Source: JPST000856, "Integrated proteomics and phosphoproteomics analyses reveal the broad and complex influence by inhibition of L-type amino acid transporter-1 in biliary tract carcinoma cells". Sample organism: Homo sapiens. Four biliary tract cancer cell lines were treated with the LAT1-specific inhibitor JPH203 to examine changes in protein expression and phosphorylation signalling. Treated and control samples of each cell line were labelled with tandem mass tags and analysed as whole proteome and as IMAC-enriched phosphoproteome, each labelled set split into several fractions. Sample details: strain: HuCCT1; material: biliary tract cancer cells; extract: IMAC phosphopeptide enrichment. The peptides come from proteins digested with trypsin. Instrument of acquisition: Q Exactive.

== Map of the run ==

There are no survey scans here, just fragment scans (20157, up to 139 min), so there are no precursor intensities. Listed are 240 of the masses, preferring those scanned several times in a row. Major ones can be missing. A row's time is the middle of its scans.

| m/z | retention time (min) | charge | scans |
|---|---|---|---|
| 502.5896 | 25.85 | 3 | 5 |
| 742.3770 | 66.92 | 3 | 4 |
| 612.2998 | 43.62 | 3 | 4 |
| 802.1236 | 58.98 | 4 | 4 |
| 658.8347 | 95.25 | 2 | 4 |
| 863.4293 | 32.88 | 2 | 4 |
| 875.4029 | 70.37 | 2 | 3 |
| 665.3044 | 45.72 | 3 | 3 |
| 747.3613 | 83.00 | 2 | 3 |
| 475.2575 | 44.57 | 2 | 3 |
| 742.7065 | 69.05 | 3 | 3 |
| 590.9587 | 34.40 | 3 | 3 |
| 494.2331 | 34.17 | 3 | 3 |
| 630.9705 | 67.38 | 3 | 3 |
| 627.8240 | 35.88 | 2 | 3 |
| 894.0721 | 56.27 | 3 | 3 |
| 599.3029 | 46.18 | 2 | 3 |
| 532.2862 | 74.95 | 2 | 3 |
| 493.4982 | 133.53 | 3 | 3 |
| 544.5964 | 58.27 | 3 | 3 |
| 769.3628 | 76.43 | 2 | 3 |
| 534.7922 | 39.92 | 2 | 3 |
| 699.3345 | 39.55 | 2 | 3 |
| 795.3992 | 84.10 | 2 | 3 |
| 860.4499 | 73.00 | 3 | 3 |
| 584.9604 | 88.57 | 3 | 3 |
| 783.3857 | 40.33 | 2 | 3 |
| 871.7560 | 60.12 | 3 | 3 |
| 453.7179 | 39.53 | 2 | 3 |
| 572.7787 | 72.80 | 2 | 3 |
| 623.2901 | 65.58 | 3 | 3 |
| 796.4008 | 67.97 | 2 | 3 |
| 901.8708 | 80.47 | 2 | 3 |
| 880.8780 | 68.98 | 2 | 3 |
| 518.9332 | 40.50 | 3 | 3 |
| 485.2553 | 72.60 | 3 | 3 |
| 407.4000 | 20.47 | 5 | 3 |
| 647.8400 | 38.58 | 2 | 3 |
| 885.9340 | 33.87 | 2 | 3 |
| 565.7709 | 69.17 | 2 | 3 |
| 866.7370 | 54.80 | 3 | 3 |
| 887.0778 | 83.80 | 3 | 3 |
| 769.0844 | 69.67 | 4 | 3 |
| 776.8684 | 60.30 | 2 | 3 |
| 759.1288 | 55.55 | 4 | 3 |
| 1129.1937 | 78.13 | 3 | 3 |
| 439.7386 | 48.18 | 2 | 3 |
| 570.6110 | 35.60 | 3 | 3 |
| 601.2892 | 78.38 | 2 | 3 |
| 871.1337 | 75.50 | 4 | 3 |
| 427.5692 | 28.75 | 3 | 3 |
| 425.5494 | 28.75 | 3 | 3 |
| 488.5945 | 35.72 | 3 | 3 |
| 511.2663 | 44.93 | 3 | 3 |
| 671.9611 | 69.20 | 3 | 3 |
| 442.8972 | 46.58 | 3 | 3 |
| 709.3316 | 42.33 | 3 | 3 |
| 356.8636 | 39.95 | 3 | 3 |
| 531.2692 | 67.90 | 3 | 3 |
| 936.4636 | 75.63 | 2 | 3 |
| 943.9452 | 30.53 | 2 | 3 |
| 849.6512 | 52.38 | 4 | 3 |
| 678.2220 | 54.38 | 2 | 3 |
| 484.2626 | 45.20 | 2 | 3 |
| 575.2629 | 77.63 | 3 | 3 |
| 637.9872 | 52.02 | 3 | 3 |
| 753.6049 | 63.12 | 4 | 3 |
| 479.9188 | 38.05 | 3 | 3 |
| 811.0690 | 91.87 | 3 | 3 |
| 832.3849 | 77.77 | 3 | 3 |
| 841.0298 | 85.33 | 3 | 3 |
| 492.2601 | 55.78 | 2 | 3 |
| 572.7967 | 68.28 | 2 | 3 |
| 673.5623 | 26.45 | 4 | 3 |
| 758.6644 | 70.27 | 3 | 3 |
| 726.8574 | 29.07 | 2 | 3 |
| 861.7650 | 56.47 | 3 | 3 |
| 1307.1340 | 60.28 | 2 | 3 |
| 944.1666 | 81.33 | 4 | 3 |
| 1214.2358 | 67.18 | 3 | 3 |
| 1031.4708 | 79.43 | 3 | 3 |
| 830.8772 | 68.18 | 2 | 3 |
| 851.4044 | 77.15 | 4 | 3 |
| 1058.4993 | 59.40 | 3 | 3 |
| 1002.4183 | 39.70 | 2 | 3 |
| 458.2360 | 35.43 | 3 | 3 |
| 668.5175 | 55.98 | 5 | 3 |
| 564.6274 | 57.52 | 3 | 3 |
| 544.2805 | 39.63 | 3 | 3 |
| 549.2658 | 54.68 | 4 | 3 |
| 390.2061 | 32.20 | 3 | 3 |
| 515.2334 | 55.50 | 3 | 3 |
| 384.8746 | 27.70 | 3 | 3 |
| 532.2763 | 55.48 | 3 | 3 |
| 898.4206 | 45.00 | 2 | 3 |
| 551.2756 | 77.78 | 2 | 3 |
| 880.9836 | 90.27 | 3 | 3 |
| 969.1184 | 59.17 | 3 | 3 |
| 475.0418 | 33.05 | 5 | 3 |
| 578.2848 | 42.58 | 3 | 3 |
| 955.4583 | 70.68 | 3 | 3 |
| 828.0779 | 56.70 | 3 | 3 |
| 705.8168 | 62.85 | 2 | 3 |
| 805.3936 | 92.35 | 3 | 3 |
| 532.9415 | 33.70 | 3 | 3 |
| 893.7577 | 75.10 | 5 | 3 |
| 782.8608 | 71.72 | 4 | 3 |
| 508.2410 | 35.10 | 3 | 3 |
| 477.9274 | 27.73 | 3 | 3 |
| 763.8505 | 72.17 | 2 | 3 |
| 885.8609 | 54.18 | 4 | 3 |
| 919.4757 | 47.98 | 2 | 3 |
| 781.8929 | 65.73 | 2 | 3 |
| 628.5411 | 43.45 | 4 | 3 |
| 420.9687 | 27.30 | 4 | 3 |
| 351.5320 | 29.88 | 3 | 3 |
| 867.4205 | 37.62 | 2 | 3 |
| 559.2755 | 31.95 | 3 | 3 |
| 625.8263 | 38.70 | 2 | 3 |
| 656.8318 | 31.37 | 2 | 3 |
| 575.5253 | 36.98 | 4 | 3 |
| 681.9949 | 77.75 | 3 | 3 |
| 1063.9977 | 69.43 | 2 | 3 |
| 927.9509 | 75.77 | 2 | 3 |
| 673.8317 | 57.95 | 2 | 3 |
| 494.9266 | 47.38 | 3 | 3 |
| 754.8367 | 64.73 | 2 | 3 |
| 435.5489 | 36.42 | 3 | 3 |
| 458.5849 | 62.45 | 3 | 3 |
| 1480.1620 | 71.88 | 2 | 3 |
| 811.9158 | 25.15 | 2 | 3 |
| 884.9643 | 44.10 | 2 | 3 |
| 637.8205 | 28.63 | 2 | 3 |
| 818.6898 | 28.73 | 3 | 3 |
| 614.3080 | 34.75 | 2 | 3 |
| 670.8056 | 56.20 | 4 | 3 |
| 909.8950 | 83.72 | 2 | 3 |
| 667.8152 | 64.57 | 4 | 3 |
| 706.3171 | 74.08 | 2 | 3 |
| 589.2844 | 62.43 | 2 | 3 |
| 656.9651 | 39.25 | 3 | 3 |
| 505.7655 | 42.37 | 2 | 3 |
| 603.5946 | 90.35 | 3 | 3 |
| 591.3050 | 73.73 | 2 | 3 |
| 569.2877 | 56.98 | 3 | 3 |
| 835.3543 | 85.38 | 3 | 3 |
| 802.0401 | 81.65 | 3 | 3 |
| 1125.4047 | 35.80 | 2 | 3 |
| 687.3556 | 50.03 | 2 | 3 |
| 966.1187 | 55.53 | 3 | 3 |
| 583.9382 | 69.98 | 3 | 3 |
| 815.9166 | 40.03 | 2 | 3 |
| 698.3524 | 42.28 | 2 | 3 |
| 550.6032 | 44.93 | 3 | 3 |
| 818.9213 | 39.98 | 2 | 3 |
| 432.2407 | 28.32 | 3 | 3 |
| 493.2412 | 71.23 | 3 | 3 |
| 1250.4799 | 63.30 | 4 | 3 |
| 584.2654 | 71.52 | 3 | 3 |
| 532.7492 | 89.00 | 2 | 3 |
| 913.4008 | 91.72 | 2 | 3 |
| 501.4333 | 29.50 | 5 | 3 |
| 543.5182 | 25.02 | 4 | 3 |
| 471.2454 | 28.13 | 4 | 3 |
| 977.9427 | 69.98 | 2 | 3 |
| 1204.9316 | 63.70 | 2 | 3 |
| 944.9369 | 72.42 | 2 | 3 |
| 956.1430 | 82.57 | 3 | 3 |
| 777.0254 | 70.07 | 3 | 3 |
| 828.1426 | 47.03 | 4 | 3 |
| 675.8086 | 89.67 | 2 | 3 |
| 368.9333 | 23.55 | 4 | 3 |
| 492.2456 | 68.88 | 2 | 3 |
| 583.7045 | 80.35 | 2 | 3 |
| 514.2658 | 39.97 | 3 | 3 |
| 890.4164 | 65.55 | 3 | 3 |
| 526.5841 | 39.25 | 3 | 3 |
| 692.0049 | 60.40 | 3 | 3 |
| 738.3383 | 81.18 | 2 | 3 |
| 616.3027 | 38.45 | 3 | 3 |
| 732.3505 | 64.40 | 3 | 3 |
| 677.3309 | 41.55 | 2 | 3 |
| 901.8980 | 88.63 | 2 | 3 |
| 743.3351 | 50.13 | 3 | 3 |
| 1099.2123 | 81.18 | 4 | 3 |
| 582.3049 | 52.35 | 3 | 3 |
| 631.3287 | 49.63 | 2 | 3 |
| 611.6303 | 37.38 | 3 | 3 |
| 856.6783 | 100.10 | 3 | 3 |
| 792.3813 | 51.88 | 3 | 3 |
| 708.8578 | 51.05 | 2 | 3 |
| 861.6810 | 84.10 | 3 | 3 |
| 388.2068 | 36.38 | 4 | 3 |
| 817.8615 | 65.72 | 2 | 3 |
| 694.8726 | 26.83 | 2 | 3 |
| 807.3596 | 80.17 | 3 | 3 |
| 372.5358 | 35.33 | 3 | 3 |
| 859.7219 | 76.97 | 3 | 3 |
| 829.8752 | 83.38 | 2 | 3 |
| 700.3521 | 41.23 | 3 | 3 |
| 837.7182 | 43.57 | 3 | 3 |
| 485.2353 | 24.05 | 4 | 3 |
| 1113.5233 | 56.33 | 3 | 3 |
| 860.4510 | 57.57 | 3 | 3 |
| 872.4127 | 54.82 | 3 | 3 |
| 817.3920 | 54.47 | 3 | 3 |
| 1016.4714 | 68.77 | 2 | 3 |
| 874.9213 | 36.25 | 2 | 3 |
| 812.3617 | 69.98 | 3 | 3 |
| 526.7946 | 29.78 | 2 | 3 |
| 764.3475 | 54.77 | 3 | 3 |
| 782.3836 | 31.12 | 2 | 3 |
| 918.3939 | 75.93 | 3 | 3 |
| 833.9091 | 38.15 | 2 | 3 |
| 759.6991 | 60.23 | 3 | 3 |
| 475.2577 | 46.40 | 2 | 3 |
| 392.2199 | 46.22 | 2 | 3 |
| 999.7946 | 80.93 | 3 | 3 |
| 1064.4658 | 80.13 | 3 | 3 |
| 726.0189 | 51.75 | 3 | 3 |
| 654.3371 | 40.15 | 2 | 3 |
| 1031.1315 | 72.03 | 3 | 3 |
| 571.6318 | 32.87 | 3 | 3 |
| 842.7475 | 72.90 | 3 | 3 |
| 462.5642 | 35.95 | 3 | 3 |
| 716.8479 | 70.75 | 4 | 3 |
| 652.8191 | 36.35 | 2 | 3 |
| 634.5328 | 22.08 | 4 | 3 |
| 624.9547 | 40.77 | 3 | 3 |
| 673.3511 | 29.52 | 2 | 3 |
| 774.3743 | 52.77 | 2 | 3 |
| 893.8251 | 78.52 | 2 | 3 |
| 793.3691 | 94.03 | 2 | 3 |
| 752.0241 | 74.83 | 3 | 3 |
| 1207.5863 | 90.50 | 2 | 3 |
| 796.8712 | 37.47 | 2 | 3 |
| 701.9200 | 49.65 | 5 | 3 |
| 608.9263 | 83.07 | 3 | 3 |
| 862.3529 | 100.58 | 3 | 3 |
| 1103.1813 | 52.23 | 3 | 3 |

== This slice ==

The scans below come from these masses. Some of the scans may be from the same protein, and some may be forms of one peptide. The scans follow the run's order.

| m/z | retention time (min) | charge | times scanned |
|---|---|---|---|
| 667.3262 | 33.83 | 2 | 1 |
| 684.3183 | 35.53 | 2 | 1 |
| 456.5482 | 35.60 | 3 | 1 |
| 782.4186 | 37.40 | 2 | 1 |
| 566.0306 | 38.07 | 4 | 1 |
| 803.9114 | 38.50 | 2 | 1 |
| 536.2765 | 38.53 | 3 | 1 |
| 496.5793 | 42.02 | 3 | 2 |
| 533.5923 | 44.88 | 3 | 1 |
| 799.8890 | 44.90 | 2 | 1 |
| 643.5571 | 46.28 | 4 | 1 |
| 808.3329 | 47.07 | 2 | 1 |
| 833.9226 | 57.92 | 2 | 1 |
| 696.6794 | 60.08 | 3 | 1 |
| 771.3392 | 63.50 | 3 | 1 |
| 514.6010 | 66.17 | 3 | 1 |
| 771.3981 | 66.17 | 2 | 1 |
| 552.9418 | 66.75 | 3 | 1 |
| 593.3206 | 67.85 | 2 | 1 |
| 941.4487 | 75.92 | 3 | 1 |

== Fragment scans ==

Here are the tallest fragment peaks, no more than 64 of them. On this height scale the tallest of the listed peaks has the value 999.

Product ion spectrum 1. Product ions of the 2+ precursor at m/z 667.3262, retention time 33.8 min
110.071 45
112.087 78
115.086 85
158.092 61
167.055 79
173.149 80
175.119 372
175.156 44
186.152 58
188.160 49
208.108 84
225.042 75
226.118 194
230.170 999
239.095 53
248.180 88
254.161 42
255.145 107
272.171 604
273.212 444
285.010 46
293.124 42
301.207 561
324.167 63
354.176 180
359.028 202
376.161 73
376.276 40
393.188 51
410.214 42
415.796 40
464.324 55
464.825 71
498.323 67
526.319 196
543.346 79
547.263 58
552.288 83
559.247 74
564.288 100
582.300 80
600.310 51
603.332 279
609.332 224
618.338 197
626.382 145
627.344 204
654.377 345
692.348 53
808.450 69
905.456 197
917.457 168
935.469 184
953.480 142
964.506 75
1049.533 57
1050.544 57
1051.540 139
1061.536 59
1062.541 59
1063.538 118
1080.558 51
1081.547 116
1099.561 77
Peptide matches: {"(tmt)-APQQPGSS(ph)PR": "highly likely"}
Source protein: Nuclear receptor corepressor 2 (NCOR2, Q9Y618)
Identified fragments: 175.12 = y1+ +R | 272.17 = y2+ +P | 301.21 = b1+ +(tmt)-A | 526.32 = b3+ +PQ | 654.38 = b4+ +Q | 808.45 = b6+ +PG | 158.09 = y1-NH3+ | 254.16 = y2-H2O+ | 255.15 = y2-NH3+ | 582.30 = y6-H3PO4+ | 935.47 = y9-H3PO4+ | 964.51 = b8-H3PO4+ | 273.21 = a1+ | 498.32 = a3+ | 626.38 = a4+ | 618.34 = prec-H3PO4++ | 354.18 = internal-PQQ | 112.09 = imm. R-NH3 | 230.17 = intact tag

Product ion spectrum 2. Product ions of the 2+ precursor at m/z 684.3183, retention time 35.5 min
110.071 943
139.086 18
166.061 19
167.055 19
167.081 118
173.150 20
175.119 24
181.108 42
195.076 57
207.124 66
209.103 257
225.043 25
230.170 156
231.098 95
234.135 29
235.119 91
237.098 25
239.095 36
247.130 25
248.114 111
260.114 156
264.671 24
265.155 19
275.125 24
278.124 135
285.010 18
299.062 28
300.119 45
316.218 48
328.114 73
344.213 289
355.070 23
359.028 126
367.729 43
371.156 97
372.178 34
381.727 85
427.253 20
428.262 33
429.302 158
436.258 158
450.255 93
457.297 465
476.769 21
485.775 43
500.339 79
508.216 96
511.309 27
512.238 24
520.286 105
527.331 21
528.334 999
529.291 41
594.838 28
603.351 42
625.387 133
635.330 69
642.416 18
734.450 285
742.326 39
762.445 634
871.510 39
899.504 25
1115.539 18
Peptide matches: {"(tmt)-NLAPHHAS(ph)PD": "almost certain"}
Source protein: Nuclear receptor corepressor 2 (NCOR2, Q9Y618)
Identified fragments: 231.10 = y2+ +PD | 344.21 = b1+ +(tmt)-N | 457.30 = b2+ +L | 528.33 = b3+ +A | 625.39 = b4+ +P | 762.45 = b5+ +H | 381.73 = b5++ | 899.50 = b6+ +H | 450.26 = b6++ | 485.78 = b7++ +A | 300.12 = y3-H3PO4+ | 371.16 = y4-H3PO4+ | 508.22 = y5-H3PO4+ | 742.33 = y7-H3PO4+ | 511.31 = b3-NH3+ | 476.77 = b7-H2O++ | 520.29 = b8-H3PO4++ | 316.22 = a1+ | 429.30 = a2+ | 500.34 = a3+ | 734.45 = a5+ | 871.51 = a6+ | 635.33 = prec-H3PO4++ | 181.11 = internal-HA-CO | 207.12 = internal-PH-CO | 209.10 = internal-HA | 235.12 = internal-PH | 247.13 = internal-HH-CO | 275.13 = internal-HH | 372.18 = internal-PHH | 110.07 = imm. H | 230.17 = intact tag

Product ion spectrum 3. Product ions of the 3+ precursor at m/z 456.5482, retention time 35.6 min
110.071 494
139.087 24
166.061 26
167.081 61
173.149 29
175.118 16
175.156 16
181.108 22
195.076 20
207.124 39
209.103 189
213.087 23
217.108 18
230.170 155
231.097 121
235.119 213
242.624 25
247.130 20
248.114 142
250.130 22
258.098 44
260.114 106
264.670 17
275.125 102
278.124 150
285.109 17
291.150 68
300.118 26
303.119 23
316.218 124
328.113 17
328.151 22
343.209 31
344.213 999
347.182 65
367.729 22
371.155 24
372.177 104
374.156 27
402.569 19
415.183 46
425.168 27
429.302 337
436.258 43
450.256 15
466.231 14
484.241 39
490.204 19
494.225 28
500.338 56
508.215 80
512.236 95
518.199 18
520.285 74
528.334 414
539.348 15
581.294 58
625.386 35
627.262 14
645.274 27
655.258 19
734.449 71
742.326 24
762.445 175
The same neutral mass as scan 2, in a different charge state and at about the same time. Shared peaks include scan 2's b1+, b3+, b4+, b5+, b6++ and y2+.
Peptide matches: {"(tmt)-NLAPHHAS(ph)PD": "almost certain"}
Source protein: Nuclear receptor corepressor 2 (NCOR2, Q9Y618)
Identified fragments: 231.10 = y2+ +PD | 344.21 = b1+ +(tmt)-N | 528.33 = b3+ +LA | 625.39 = b4+ +P | 762.45 = b5+ +H | 450.26 = b6++ +H | 213.09 = y2-H2O+ | 300.12 = y3-H3PO4+ | 371.16 = y4-H3PO4+ | 508.22 = y5-H3PO4+ | 645.27 = y6-H3PO4+ | 742.33 = y7-H3PO4+ | 520.29 = b8-H3PO4++ | 316.22 = a1+ | 429.30 = a2+ | 500.34 = a3+ | 734.45 = a5+ | 181.11 = internal-HA-CO | 207.12 = internal-PH-CO | 209.10 = internal-HA | 235.12 = internal-PH | 247.13 = internal-HH-CO | 275.13 = internal-HH | 372.18 = internal-PHH | 110.07 = imm. H | 230.17 = intact tag

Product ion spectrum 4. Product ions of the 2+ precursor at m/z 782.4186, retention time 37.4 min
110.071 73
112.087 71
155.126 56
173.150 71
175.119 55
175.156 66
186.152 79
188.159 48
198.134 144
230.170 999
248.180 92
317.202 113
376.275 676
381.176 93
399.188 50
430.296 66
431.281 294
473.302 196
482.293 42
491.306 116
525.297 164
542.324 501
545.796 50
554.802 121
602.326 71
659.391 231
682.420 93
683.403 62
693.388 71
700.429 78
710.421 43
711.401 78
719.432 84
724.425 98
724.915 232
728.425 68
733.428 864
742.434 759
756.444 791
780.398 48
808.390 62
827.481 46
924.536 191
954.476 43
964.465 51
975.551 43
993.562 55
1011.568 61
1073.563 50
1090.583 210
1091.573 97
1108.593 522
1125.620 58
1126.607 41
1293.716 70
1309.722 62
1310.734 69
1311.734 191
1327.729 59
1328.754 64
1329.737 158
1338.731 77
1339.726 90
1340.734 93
Peptide matches: {"(tmt)-SRS(ph)PAPPADK(tmt)": "almost certain"}
Source protein: Nuclear receptor corepressor 2 (NCOR2, Q9Y618)
Identified fragments: 376.28 = y1+ +K(tmt) | 491.31 = y2+ +D | 659.39 = y4+ +PA | 756.44 = y5+ +P | 827.48 = y6+ +A | 924.54 = y7+ +P | 317.20 = b1+ +(tmt)-S | 473.30 = b2+ +R | 808.39 = b5+ +S(ph)PA | 993.56 = y8-H3PO4+ | 542.32 = b3-H3PO4+ | 710.42 = b5-H3PO4+ | 975.55 = b8-H3PO4+ | 1090.58 = b9-H3PO4+ | 545.80 = b9-H3PO4++ | 780.40 = a5+ | 733.43 = prec-H3PO4++ | 381.18 = internal-PPAD | 112.09 = imm. R-NH3 | 230.17 = intact tag

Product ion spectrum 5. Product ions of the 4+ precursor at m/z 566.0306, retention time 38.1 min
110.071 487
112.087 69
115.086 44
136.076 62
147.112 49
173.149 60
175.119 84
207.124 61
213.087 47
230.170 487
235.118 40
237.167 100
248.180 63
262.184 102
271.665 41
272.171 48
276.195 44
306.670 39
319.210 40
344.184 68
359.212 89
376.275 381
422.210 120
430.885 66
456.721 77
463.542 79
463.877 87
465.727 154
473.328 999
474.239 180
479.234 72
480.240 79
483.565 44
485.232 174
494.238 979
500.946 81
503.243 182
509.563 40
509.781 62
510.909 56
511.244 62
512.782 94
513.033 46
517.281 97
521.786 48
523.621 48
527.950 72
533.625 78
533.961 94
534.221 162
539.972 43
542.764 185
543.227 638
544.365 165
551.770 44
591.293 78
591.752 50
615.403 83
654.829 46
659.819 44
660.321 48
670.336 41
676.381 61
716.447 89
Peptide matches: {"(tmt)-EDGRSS(ph)SGPPHETAAPK(tmt)": "about even", "(tmt)-EDGRS(ph)SSGPPHETAAPK(tmt)": "less likely", "(tmt)-EDGRSSS(ph)GPPHETAAPK(tmt)": "less likely"}
The doubt is over which residue is modified.
Source protein: Nuclear receptor corepressor 2 (NCOR2, Q9Y618)
Identified fragments (top candidate): 376.28 = y1+ +K(tmt) | 473.33 = y2+ +P | 237.17 = y2++ | 544.37 = y3+ +A | 615.40 = y4+ +A | 716.45 = y5+ +T | 359.21 = b1+ +(tmt)-E | 474.24 = b2+ +D | 344.18 = b4++ +GR | 543.23 = b8++ | 591.75 = b9++ +P | 670.34 = b4-NH3+ | 422.21 = b6-H3PO4++ | 465.73 = b7-H3PO4++ | 494.24 = b8-H3PO4++ | 534.22 = b8-H2O++ | 542.76 = b9-H3PO4++ | 591.29 = b10-H3PO4++ | 659.82 = b11-H3PO4++ | 207.12 = internal-PH-CO | 235.12 = internal-PH | 110.07 = imm. H | 112.09 = imm. R-NH3 | 230.17 = intact tag | 660.32 = b11-H3PO4++ M+1

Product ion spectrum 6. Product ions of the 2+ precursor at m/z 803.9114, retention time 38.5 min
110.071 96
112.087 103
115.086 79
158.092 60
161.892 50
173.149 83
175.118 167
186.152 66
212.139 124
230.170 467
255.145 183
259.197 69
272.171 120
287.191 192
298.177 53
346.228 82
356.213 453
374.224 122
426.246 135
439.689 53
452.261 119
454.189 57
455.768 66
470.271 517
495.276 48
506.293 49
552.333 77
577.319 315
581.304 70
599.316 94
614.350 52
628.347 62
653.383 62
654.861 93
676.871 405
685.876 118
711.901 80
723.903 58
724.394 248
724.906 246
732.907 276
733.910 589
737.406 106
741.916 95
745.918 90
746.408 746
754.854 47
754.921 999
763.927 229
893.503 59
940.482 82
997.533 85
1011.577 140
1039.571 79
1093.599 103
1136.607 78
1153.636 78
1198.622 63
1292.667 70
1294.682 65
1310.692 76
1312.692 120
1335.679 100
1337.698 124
Peptide matches: {"(tmt)-GS(ph)PVTTREPTPR": "almost certain"}
Source protein: Nuclear receptor corepressor 2 (NCOR2, Q9Y618)
Identified fragments: 175.12 = y1+ +R | 272.17 = y2+ +P | 470.27 = y4+ +PT | 599.32 = y5+ +E | 1153.64 = y10+ | 577.32 = y10++ | 287.19 = b1+ +(tmt)-G | 454.19 = b2+ +S(ph) | 158.09 = y1-NH3+ | 255.15 = y2-NH3+ | 452.26 = y4-H2O+ | 581.30 = y5-H2O+ | 737.41 = y6-H2O+ | 940.48 = y8-NH3+ | 356.21 = b2-H3PO4+ | 552.33 = b4-H3PO4+ | 653.38 = b5-H3PO4+ | 455.77 = b7-H3PO4++ | 1039.57 = b8-H3PO4+ | 259.20 = a1+ | 754.92 = prec-H3PO4++ | 298.18 = internal-PVT | 112.09 = imm. R-NH3 | 230.17 = intact tag

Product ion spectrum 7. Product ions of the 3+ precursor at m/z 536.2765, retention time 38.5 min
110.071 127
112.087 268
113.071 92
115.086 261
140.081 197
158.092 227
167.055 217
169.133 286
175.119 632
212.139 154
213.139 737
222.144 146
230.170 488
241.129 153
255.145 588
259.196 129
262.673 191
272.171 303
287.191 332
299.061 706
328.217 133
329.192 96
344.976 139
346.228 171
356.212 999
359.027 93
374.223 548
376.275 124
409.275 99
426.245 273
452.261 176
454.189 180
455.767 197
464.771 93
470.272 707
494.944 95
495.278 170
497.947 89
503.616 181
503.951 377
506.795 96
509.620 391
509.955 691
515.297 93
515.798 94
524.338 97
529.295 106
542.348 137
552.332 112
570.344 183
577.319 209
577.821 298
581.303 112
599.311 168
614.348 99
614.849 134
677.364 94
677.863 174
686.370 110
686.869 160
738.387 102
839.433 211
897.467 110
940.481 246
Same neutral mass as scan 6, in a different charge state and at about the same time. Recurring here: scan 6's b1+, b2+, y1+, y2+, y4+, y5+ and y10++.
Peptide matches: {"(tmt)-GS(ph)PVTTREPTPR": "almost certain"}
Source protein: Nuclear receptor corepressor 2 (NCOR2, Q9Y618)
Identified fragments: 175.12 = y1+ +R | 272.17 = y2+ +P | 470.27 = y4+ +PT | 599.31 = y5+ +E | 577.32 = y10++ | 287.19 = b1+ +(tmt)-G | 454.19 = b2+ +S(ph) | 158.09 = y1-NH3+ | 255.15 = y2-NH3+ | 452.26 = y4-H2O+ | 581.30 = y5-H2O+ | 738.39 = y6-NH3+ | 839.43 = y7-NH3+ | 940.48 = y8-NH3+ | 356.21 = b2-H3PO4+ | 552.33 = b4-H3PO4+ | 455.77 = b7-H3PO4++ | 259.20 = a1+ | 503.62 = prec-H3PO4+++ | 112.09 = imm. R-NH3 | 230.17 = intact tag | 577.82 = y10++ M+1

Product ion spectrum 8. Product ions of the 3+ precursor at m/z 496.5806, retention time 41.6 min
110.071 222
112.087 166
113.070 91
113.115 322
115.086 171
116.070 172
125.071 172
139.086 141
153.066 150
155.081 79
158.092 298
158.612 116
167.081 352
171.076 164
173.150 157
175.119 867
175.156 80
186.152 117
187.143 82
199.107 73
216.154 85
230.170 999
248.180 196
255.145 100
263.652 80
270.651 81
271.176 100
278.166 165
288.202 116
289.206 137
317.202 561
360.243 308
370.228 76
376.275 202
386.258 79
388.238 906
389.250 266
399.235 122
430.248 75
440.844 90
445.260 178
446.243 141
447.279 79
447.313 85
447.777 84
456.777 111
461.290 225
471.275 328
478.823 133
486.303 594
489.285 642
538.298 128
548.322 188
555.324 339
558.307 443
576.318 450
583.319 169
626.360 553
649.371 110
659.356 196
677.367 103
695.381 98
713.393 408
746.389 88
Peptide matches: {"(tmt)-SATSTSAS(ph)PTLR": "almost certain"}
Source protein: Auxilin (DNAJC6, O75061)
Identified fragments: 175.12 = y1+ +R | 288.20 = y2+ +L | 389.25 = y3+ +T | 486.30 = y4+ +P | 317.20 = b1+ +(tmt)-S | 388.24 = b2+ +A | 489.29 = b3+ +T | 576.32 = b4+ +S | 677.37 = b5+ +T | 158.09 = y1-NH3+ | 271.18 = y2-NH3+ | 555.32 = y5-H3PO4+ | 278.17 = y5-H3PO4++ | 626.36 = y6-H3PO4+ | 713.39 = y7-H3PO4+ | 370.23 = b2-H2O+ | 471.28 = b3-H2O+ | 558.31 = b4-H2O+ | 659.36 = b5-H2O+ | 746.39 = b6-H2O+ | 289.21 = a1+ | 360.24 = a2+ | 461.29 = a3+ | 548.32 = a4+ | 649.37 = a5+ | 199.11 = internal-PT | 112.09 = imm. R-NH3 | 230.17 = intact tag

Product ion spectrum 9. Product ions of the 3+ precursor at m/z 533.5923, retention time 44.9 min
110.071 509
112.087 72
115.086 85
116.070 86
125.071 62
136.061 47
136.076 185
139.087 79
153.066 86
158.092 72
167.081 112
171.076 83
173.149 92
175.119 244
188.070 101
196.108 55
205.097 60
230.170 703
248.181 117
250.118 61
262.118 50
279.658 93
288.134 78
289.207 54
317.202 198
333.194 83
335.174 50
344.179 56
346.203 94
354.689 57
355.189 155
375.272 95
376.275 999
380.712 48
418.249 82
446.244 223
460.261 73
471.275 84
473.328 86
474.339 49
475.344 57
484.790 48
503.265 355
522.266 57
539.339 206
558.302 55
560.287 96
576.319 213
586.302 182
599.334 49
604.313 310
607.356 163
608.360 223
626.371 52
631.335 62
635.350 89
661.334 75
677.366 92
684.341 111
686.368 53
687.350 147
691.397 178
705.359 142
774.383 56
Peptide matches: {"(tmt)-SEGTTS(ph)TSYK(tmt)": "less likely", "(tmt)-SEGTTST(ph)SYK(tmt)": "less likely", "(tmt)-SEGTTSTS(ph)YK(tmt)": "less likely", "(tmt)-SEGTT(ph)STSYK(tmt)": "less likely"}
The doubt is over which residue is modified.
Source protein: Palmitoyltransferase ZDHHC5 (ZDHHC5, Q9C0B5)
Identified fragments (top candidate): 376.28 = y1+ +K(tmt) | 539.34 = y2+ +Y | 626.37 = y3+ +S | 317.20 = b1+ +(tmt)-S | 446.24 = b2+ +E | 503.27 = b3+ +G | 604.31 = b4+ +T | 705.36 = b5+ +T | 608.36 = y3-H2O+ | 586.30 = b4-H2O+ | 687.35 = b5-H2O+ | 774.38 = b6-H3PO4+ | 289.21 = a1+ | 418.25 = a2+ | 576.32 = a4+ | 677.37 = a5+ | 136.08 = imm. Y | 230.17 = intact tag

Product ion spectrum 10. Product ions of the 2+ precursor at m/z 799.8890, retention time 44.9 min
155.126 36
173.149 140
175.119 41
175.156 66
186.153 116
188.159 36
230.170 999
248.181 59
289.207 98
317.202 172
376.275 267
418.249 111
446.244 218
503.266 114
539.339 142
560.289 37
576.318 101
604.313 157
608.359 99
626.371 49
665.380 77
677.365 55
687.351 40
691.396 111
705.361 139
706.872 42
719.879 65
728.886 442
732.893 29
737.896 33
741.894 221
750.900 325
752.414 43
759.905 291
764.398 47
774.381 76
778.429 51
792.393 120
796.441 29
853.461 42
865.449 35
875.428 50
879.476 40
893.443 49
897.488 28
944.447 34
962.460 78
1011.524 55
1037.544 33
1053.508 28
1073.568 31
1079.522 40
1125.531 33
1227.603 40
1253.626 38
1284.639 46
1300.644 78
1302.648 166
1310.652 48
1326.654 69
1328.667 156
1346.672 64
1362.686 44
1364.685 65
Peptide matches: {"(tmt)-SEGTTSTS(ph)YK(tmt)": "more likely than not", "(tmt)-SEGTTST(ph)SYK(tmt)": "less likely"}
The doubt is over which residue is modified.
Source protein: Palmitoyltransferase ZDHHC5 (ZDHHC5, Q9C0B5)
Identified fragments (top candidate): 376.28 = y1+ +K(tmt) | 539.34 = y2+ +Y | 317.20 = b1+ +(tmt)-S | 446.24 = b2+ +E | 503.27 = b3+ +G | 604.31 = b4+ +T | 705.36 = b5+ +T | 792.39 = b6+ +S | 893.44 = b7+ +T | 608.36 = y3-H3PO4+ | 796.44 = y5-H3PO4+ | 897.49 = y6-H3PO4+ | 687.35 = b5-H2O+ | 774.38 = b6-H2O+ | 875.43 = b7-H2O+ | 962.46 = b8-H3PO4+ | 1125.53 = b9-H3PO4+ | 289.21 = a1+ | 418.25 = a2+ | 576.32 = a4+ | 677.37 = a5+ | 764.40 = a6+ | 865.45 = a7+ | 750.90 = prec-H3PO4++ | 230.17 = intact tag

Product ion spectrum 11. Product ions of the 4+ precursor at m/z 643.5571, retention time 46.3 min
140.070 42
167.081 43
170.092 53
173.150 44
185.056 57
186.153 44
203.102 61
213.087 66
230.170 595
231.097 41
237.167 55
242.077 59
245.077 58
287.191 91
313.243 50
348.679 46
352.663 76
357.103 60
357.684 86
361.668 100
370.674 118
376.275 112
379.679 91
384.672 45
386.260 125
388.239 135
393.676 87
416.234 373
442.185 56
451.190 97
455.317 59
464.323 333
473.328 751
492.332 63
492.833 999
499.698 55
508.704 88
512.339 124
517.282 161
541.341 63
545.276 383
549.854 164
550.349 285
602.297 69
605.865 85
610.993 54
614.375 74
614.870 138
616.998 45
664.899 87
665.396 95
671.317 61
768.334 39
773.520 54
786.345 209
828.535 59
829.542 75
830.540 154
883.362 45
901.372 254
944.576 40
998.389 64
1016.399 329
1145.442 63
Peptide matches: {"(tmt)-GEEGS(ph)DDDETENGPK(tmt)PK(tmt)": "almost certain"}
Source protein: RNA polymerase-associated protein CTR9 homolog (CTR9, Q6PD62)
Identified fragments: 376.28 = y1+ +K(tmt) | 473.33 = y2+ +P | 237.17 = y2++ | 464.32 = y4++ +PK(tmt) | 492.83 = y5++ +G | 549.85 = y6++ +N | 614.38 = y7++ +E | 664.90 = y8++ +T | 287.19 = b1+ +(tmt)-G | 416.23 = b2+ +E | 545.28 = b3+ +E | 602.30 = b4+ +G | 455.32 = y2-H2O+ | 541.34 = y6-NH3++ | 605.87 = y7-NH3++ | 671.32 = b5-H3PO4+ | 786.35 = b6-H3PO4+ | 901.37 = b7-H3PO4+ | 1016.40 = b8-H3PO4+ | 1145.44 = b9-H3PO4+ | 388.24 = a2+ | 517.28 = a3+ | 203.10 = internal-ET-CO | 213.09 = internal-ET-H2O | 231.10 = internal-ET | 245.08 = internal-DE | 512.34 = internal-GPK(tmt) | 230.17 = intact tag | 665.40 = y8++ M+1

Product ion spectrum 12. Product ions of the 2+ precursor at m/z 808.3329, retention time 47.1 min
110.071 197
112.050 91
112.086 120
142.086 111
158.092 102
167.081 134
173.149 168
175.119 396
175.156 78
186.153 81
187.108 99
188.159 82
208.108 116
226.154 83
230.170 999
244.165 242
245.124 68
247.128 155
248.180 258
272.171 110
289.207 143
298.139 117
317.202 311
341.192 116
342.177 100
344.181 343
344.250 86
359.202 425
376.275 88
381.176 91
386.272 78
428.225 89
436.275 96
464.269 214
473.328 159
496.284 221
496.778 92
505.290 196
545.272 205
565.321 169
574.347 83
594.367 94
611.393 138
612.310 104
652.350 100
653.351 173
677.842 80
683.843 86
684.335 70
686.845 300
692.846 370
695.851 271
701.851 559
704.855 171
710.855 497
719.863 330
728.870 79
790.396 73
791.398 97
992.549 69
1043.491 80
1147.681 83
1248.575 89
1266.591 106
Peptide matches: {"(tmt)-SFTSSS(ph)PSS(ph)PSR": "more likely than not", "(tmt)-SFTSS(ph)SPSS(ph)PSR": "less likely"}
The doubt is over which residue is modified.
Source protein: Isoform 9 of Sorbin and SH3 domain-containing protein 2 (SORBS2, O94875-9) (or a close relative)
Identified fragments (top candidate): 175.12 = y1+ +R | 359.20 = y3+ +PS | 317.20 = b1+ +(tmt)-S | 464.27 = b2+ +F | 565.32 = b3+ +T | 652.35 = b4+ +S | 158.09 = y1-NH3+ | 245.12 = y2-NH3+ | 341.19 = y3-H2O+ | 342.18 = y3-NH3+ | 428.23 = y4-H3PO4+ | 612.31 = y6-H3PO4+ | 289.21 = a1+ | 436.28 = a2+ | 112.09 = imm. R-NH3 | 230.17 = intact tag

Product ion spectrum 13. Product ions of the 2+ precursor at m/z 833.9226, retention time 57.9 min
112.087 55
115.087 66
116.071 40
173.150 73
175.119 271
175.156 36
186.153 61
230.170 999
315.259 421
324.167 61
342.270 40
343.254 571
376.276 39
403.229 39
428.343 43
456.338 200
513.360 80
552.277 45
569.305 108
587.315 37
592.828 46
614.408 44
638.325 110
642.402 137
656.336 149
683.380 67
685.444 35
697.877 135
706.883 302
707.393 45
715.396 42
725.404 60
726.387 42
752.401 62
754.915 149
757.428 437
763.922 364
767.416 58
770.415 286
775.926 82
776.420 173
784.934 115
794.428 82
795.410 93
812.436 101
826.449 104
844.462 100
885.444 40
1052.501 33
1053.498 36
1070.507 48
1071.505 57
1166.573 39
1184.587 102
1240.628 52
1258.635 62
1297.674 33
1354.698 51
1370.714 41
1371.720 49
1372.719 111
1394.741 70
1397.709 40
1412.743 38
Peptide matches: {"(tmt)-IIGEDS(ph)PSRLDR": "about even", "(tmt)-IIGEDSPS(ph)RLDR": "about even"}
The doubt is over which residue is modified.
Source protein: Nuclear receptor corepressor 2 (NCOR2, Q9Y618)
Identified fragments (top candidate): 175.12 = y1+ +R | 403.23 = y3+ +LD | 343.25 = b1+ +(tmt)-I | 456.34 = b2+ +I | 513.36 = b3+ +G | 642.40 = b4+ +E | 757.43 = b5+ +D | 725.40 = y6-H2O+ | 726.39 = y6-NH3+ | 812.44 = y7-H3PO4+ | 826.45 = b6-H3PO4+ | 1394.74 = b11-H3PO4+ | 697.88 = b11-H3PO4++ | 315.26 = a1+ | 428.34 = a2+ | 614.41 = a4+ | 784.93 = prec-H3PO4++ | 569.31 = internal-PSRLD | 112.09 = imm. R-NH3 | 230.17 = intact tag

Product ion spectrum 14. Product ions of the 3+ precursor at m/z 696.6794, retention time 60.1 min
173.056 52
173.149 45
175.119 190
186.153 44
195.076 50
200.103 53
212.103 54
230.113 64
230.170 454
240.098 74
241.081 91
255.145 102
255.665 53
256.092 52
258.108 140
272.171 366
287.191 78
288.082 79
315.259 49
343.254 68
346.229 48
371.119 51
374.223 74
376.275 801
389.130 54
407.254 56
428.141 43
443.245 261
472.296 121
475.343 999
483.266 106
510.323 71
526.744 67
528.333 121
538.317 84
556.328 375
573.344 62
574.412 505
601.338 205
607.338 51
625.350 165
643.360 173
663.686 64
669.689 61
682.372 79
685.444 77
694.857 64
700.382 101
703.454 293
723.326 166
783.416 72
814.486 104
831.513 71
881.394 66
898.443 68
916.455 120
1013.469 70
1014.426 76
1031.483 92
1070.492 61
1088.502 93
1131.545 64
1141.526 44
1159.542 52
Peptide matches: {"(tmt)-GSS(ph)LSGTDDGAQEVVK(tmt)": "highly likely"}
Source protein: Brefeldin A-inhibited guanine nucleotide-exchange protein 2 (ARFGEF2, Q9Y6D5)
Identified fragments: 376.28 = y1+ +K(tmt) | 475.34 = y2+ +V | 574.41 = y3+ +V | 703.45 = y4+ +E | 831.51 = y5+ +Q | 287.19 = b1+ +(tmt)-G | 374.22 = b2+ +S | 1014.43 = b8+ | 685.44 = y4-H2O+ | 814.49 = y5-NH3+ | 407.25 = y5-H2O++ | 443.25 = b3-H3PO4+ | 556.33 = b4-H3PO4+ | 643.36 = b5-H3PO4+ | 723.33 = b5-H2O+ | 700.38 = b6-H3PO4+ | 881.39 = b7-H2O+ | 916.46 = b8-H3PO4+ | 1031.48 = b9-H3PO4+ | 1088.50 = b10-H3PO4+ | 1159.54 = b11-H3PO4+ | 346.23 = a2+ | 173.06 = internal-DG | 200.10 = internal-AQ | 230.11 = internal-QE-CO | 240.10 = internal-QE-H2O | 258.11 = internal-QE | 288.08 = internal-DDG | 389.13 = internal-GTDD | 230.17 = intact tag

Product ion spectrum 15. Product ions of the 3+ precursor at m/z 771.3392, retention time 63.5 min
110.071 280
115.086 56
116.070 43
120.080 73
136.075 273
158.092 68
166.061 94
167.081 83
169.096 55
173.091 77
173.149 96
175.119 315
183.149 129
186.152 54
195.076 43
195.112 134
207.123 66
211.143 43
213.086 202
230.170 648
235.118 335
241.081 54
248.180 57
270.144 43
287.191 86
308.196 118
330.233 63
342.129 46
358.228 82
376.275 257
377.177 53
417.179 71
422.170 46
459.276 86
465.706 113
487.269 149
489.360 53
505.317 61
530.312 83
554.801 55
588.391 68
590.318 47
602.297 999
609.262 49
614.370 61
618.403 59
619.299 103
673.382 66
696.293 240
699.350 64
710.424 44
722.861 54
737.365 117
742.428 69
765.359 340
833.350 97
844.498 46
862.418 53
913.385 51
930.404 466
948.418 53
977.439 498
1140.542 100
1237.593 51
Peptide matches: {"(tmt)-GAEDYPDPPIPHSYS(ph)SDR": "more likely than not", "(tmt)-GAEDYPDPPIPHS(ph)YSSDR": "less likely", "(tmt)-GAEDYPDPPIPHSYSS(ph)DR": "less likely"}
The doubt is over which residue is modified.
Source protein: Isoform 9 of Sorbin and SH3 domain-containing protein 2 (SORBS2, O94875-9) (or a close relative)
Identified fragments (top candidate): 175.12 = y1+ +R | 377.18 = y3+ +SD | 287.19 = b1+ +(tmt)-G | 358.23 = b2+ +A | 487.27 = b3+ +E | 602.30 = b4+ +D | 765.36 = b5+ +Y | 862.42 = b6+ +P | 977.44 = b7+ +D | 158.09 = y1-NH3+ | 609.26 = y5-H3PO4+ | 696.29 = y6-H3PO4+ | 833.35 = y7-H3PO4+ | 417.18 = y7-H3PO4++ | 930.40 = y8-H3PO4+ | 465.71 = y8-H3PO4++ | 1140.54 = y10-H3PO4+ | 1237.59 = y11-H3PO4+ | 619.30 = y11-H3PO4++ | 330.23 = a2+ | 459.28 = a3+ | 737.37 = a5+ | 183.15 = internal-PI-CO | 195.11 = internal-PP | 207.12 = internal-PH-CO | 211.14 = internal-PI | 213.09 = internal-PD | 235.12 = internal-PH | 308.20 = internal-PPI | 110.07 = imm. H | 136.08 = imm. Y | 230.17 = intact tag

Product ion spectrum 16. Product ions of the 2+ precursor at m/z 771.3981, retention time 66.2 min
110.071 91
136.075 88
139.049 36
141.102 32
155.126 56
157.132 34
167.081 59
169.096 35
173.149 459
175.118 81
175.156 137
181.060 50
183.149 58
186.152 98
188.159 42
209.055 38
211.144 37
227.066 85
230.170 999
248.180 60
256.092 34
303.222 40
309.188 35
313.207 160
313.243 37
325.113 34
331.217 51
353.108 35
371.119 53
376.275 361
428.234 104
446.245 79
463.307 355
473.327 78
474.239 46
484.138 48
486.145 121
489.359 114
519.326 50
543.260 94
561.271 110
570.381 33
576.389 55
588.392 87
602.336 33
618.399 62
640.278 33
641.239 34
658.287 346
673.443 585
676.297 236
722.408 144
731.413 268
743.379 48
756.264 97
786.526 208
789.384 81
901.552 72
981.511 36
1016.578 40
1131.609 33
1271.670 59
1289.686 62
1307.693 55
Peptide matches: {"(tmt)-T(ph)DDDLPISK(tmt)": "almost certain"}
Source protein: RNA polymerase-associated protein CTR9 homolog (CTR9, Q6PD62)
Identified fragments: 376.28 = y1+ +K(tmt) | 463.31 = y2+ +S | 576.39 = y3+ +I | 673.44 = y4+ +P | 786.53 = y5+ +L | 901.55 = y6+ +D | 1016.58 = y7+ +D | 1131.61 = y8+ +D | 641.24 = b3+ +(tmt)-T(ph)DD | 756.26 = b4+ +D | 428.23 = b2-H3PO4+ | 543.26 = b3-H3PO4+ | 658.29 = b4-H3PO4+ | 981.51 = b7-H3PO4+ | 722.41 = prec-H3PO4++ | 230.17 = intact tag

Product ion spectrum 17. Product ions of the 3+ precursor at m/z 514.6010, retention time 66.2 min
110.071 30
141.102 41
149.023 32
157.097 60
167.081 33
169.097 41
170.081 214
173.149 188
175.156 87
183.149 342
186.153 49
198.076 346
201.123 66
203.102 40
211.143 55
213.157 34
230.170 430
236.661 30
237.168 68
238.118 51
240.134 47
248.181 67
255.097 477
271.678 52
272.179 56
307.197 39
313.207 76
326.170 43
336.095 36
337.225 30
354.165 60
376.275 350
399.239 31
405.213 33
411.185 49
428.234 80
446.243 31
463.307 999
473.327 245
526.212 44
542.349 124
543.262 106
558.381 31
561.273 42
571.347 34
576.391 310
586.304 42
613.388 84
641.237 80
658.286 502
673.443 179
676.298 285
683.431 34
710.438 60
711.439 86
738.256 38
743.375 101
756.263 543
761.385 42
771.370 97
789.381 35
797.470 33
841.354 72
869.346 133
The same neutral mass as scan 16, at another charge and at about the same time. Recurring here: that scan's b3+, b4+, y1+, y2+, y3+ and y4+.
Peptide matches: {"(tmt)-T(ph)DDDLPISK(tmt)": "almost certain"}
Source protein: RNA polymerase-associated protein CTR9 homolog (CTR9, Q6PD62)
Identified fragments: 376.28 = y1+ +K(tmt) | 463.31 = y2+ +S | 576.39 = y3+ +I | 673.44 = y4+ +P | 337.23 = y4++ | 411.19 = b1+ +(tmt)-T(ph) | 526.21 = b2+ +D | 641.24 = b3+ +D | 756.26 = b4+ +D | 869.35 = b5+ +L | 558.38 = y3-H2O+ | 428.23 = b2-H3PO4+ | 543.26 = b3-H3PO4+ | 658.29 = b4-H3PO4+ | 738.26 = b4-H2O+ | 771.37 = b5-H3PO4+ | 841.35 = a5+ | 183.15 = internal-LP-CO | 201.12 = internal-IS | 211.14 = internal-LP | 326.17 = internal-DLP | 230.17 = intact tag

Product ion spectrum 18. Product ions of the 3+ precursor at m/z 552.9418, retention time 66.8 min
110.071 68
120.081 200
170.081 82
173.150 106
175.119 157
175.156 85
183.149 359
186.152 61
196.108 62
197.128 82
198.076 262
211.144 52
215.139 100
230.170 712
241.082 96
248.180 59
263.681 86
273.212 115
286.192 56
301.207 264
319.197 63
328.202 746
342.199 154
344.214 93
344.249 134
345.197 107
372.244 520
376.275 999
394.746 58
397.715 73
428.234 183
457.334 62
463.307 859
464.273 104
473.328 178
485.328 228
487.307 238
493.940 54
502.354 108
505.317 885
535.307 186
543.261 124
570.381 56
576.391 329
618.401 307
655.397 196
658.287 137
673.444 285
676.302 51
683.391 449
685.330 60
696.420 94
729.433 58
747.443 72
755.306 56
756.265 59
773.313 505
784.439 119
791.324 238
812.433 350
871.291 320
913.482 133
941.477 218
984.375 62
Relative to scan 16, this peptide measures about 115.02 Da heavier. The peaks in common include scan 16's y1+, y2+, y3+ and y4+. Shifted by that mass: scan 16's b3+ to 756.27 (b4+ here), b4+ to 871.29 (b5+ here).
Peptide matches: {"(tmt)-DT(ph)DDDLPISK(tmt)": "almost certain"}
Source protein: RNA polymerase-associated protein CTR9 homolog (CTR9, Q6PD62)
Identified fragments: 376.28 = y1+ +K(tmt) | 463.31 = y2+ +S | 576.39 = y3+ +I | 673.44 = y4+ +P | 345.20 = b1+ +(tmt)-D | 756.27 = b4+ +T(ph)DD | 871.29 = b5+ +D | 984.38 = b6+ +L | 428.23 = b2-H3PO4+ | 543.26 = b3-H3PO4+ | 658.29 = b4-H3PO4+ | 773.31 = b5-H3PO4+ | 230.17 = intact tag

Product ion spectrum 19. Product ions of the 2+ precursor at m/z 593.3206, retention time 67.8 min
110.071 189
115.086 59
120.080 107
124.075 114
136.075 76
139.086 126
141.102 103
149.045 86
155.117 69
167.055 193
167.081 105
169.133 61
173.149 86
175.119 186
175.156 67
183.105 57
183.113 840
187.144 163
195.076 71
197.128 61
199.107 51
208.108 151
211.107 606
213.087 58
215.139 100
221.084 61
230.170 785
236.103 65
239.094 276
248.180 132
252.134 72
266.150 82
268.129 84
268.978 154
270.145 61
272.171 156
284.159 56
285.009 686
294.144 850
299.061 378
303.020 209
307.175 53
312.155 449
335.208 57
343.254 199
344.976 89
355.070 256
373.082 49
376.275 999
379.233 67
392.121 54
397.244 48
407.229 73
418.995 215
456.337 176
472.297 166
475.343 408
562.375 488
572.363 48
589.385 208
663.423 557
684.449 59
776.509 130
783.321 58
Peptide matches: {"(ac)-S(ph)VTLTSVK(tmt)": "highly likely", "(ac)-SVT(ph)LTSVK(tmt)": "less likely"}
The doubt is over which residue is modified.
Source protein: Isoform 9 of Sorbin and SH3 domain-containing protein 2 (SORBS2, O94875-9) (or a close relative)
Identified fragments (top candidate): 376.28 = y1+ +K(tmt) | 475.34 = y2+ +V | 562.38 = y3+ +S | 663.42 = y4+ +T | 776.51 = y5+ +L | 211.11 = b2-H3PO4+ | 312.16 = b3-H3PO4+ | 392.12 = b3-H2O+ | 230.17 = intact tag

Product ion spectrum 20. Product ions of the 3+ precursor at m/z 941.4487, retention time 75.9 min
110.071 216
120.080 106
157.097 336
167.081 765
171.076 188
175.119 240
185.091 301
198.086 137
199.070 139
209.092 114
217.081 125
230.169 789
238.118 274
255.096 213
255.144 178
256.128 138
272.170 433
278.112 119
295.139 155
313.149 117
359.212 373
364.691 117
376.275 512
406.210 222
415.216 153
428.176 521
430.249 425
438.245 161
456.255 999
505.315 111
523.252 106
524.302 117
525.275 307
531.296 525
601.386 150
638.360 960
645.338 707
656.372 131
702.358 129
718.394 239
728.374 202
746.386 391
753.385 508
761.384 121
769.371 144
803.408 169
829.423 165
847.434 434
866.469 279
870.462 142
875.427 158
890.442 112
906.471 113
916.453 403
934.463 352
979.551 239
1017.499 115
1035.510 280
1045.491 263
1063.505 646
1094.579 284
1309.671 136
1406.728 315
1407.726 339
Peptide matches: {"(tmt)-EATNTTSEPSAPSQDLLDLS(ph)PSPR": "highly likely", "(tmt)-EATNTTSEPSAPSQDLLDLSPS(ph)PR": "less likely"}
The doubt is over which residue is modified.
Source protein: TOM1-like protein 1 (TOM1L1, O75674)
Identified fragments (top candidate): 175.12 = y1+ +R | 272.17 = y2+ +P | 456.26 = y4+ +PS | 359.21 = b1+ +(tmt)-E | 430.25 = b2+ +A | 531.30 = b3+ +T | 645.34 = b4+ +N | 746.39 = b5+ +T | 847.43 = b6+ +T | 934.46 = b7+ +S | 1063.51 = b8+ +E | 255.14 = y2-NH3+ | 438.25 = y4-H2O+ | 525.28 = y5-H3PO4+ | 638.36 = y6-H3PO4+ | 753.39 = y7-H3PO4+ | 866.47 = y8-H3PO4+ | 979.55 = y9-H3PO4+ | 1094.58 = y10-H3PO4+ | 1309.67 = y12-H3PO4+ | 1406.73 = y13-H3PO4+ | 728.37 = b5-H2O+ | 829.42 = b6-H2O+ | 916.45 = b7-H2O+ | 1045.49 = b8-H2O+ | 718.39 = a5+ | 906.47 = a7+ | 1035.51 = a8+ | 157.10 = internal-PS-CO | 167.08 = internal-PS-H2O | 185.09 = internal-PS | 199.07 = internal-SE-H2O | 217.08 = internal-SE | 238.12 = internal-PSA-H2O | 256.13 = internal-PSA | 295.14 = internal-PSQ-H2O | 313.15 = internal-PSQ | 428.18 = internal-PSQD | 230.17 = intact tag | 1407.73 = y13-H3PO4+ M+1

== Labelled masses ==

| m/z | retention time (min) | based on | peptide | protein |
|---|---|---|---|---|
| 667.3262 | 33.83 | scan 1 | (tmt)-APQQPGSS(ph)PR | NCOR2 |
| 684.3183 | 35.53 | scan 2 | (tmt)-NLAPHHAS(ph)PD | NCOR2 |
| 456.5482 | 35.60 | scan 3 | (tmt)-NLAPHHAS(ph)PD | NCOR2 |
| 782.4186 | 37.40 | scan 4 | (tmt)-SRS(ph)PAPPADK(tmt) | NCOR2 |
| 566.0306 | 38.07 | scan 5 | (tmt)-EDGRSS(ph)SGPPHETAAPK(tmt) (site uncertain) | NCOR2 |
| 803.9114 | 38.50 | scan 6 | (tmt)-GS(ph)PVTTREPTPR | NCOR2 |
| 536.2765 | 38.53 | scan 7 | (tmt)-GS(ph)PVTTREPTPR | NCOR2 |
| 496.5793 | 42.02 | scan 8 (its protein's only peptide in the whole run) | (tmt)-SATSTSAS(ph)PTLR | DNAJC6 (rests on one peptide) |
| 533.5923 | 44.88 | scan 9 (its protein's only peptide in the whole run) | (tmt)-SEGTTS(ph)TSYK(tmt) (site uncertain) | ZDHHC5 (rests on one peptide) |
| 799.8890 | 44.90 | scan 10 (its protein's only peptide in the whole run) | (tmt)-SEGTTSTS(ph)YK(tmt) (site uncertain) | ZDHHC5 (rests on one peptide) |
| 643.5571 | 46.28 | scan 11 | (tmt)-GEEGS(ph)DDDETENGPK(tmt)PK(tmt) | CTR9 |
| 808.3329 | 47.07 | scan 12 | (tmt)-SFTSSS(ph)PSS(ph)PSR (site uncertain) | SORBS2 (or a close relative) |
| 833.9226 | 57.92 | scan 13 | (tmt)-IIGEDS(ph)PSRLDR (site uncertain) | NCOR2 |
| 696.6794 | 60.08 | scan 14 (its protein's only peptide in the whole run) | (tmt)-GSS(ph)LSGTDDGAQEVVK(tmt) | ARFGEF2 (rests on one peptide) |
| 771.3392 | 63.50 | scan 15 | (tmt)-GAEDYPDPPIPHSYS(ph)SDR (site uncertain) | SORBS2 (or a close relative) |
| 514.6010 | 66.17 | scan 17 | (tmt)-T(ph)DDDLPISK(tmt) | CTR9 |
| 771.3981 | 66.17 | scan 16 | (tmt)-T(ph)DDDLPISK(tmt) | CTR9 |
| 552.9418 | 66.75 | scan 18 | (tmt)-DT(ph)DDDLPISK(tmt) | CTR9 |
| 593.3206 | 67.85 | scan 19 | (ac)-S(ph)VTLTSVK(tmt) (site uncertain) | SORBS2 (or a close relative) |
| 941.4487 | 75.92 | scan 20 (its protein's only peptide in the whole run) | (tmt)-EATNTTSEPSAPSQDLLDLS(ph)PSPR (site uncertain) | TOM1L1 (rests on one peptide) |

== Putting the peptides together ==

- Scans 1, 2, 3, 4, 5, 6, 7 and 13: 6 peptides of Nuclear receptor corepressor 2 (NCOR2, Q9Y618). These scans cover residues 1011-1020, 1023-1032, 1246-1257, 1292-1308, 1557-1568 and 1998-2007 of its 2514 residues.
- Scans 11, 16, 17 and 18: 3 peptides of RNA polymerase-associated protein CTR9 homolog (CTR9, Q6PD62). These scans cover residues 924-933 and 966-982 of its 1173 residues.
- Scans 12, 15 and 19: 3 peptides of Isoform 9 of Sorbin and SH3 domain-containing protein 2 (SORBS2, O94875-9). These scans cover residues 2-9, 365-376 and 547-564 of its 644 residues. Each could also come from a close relative.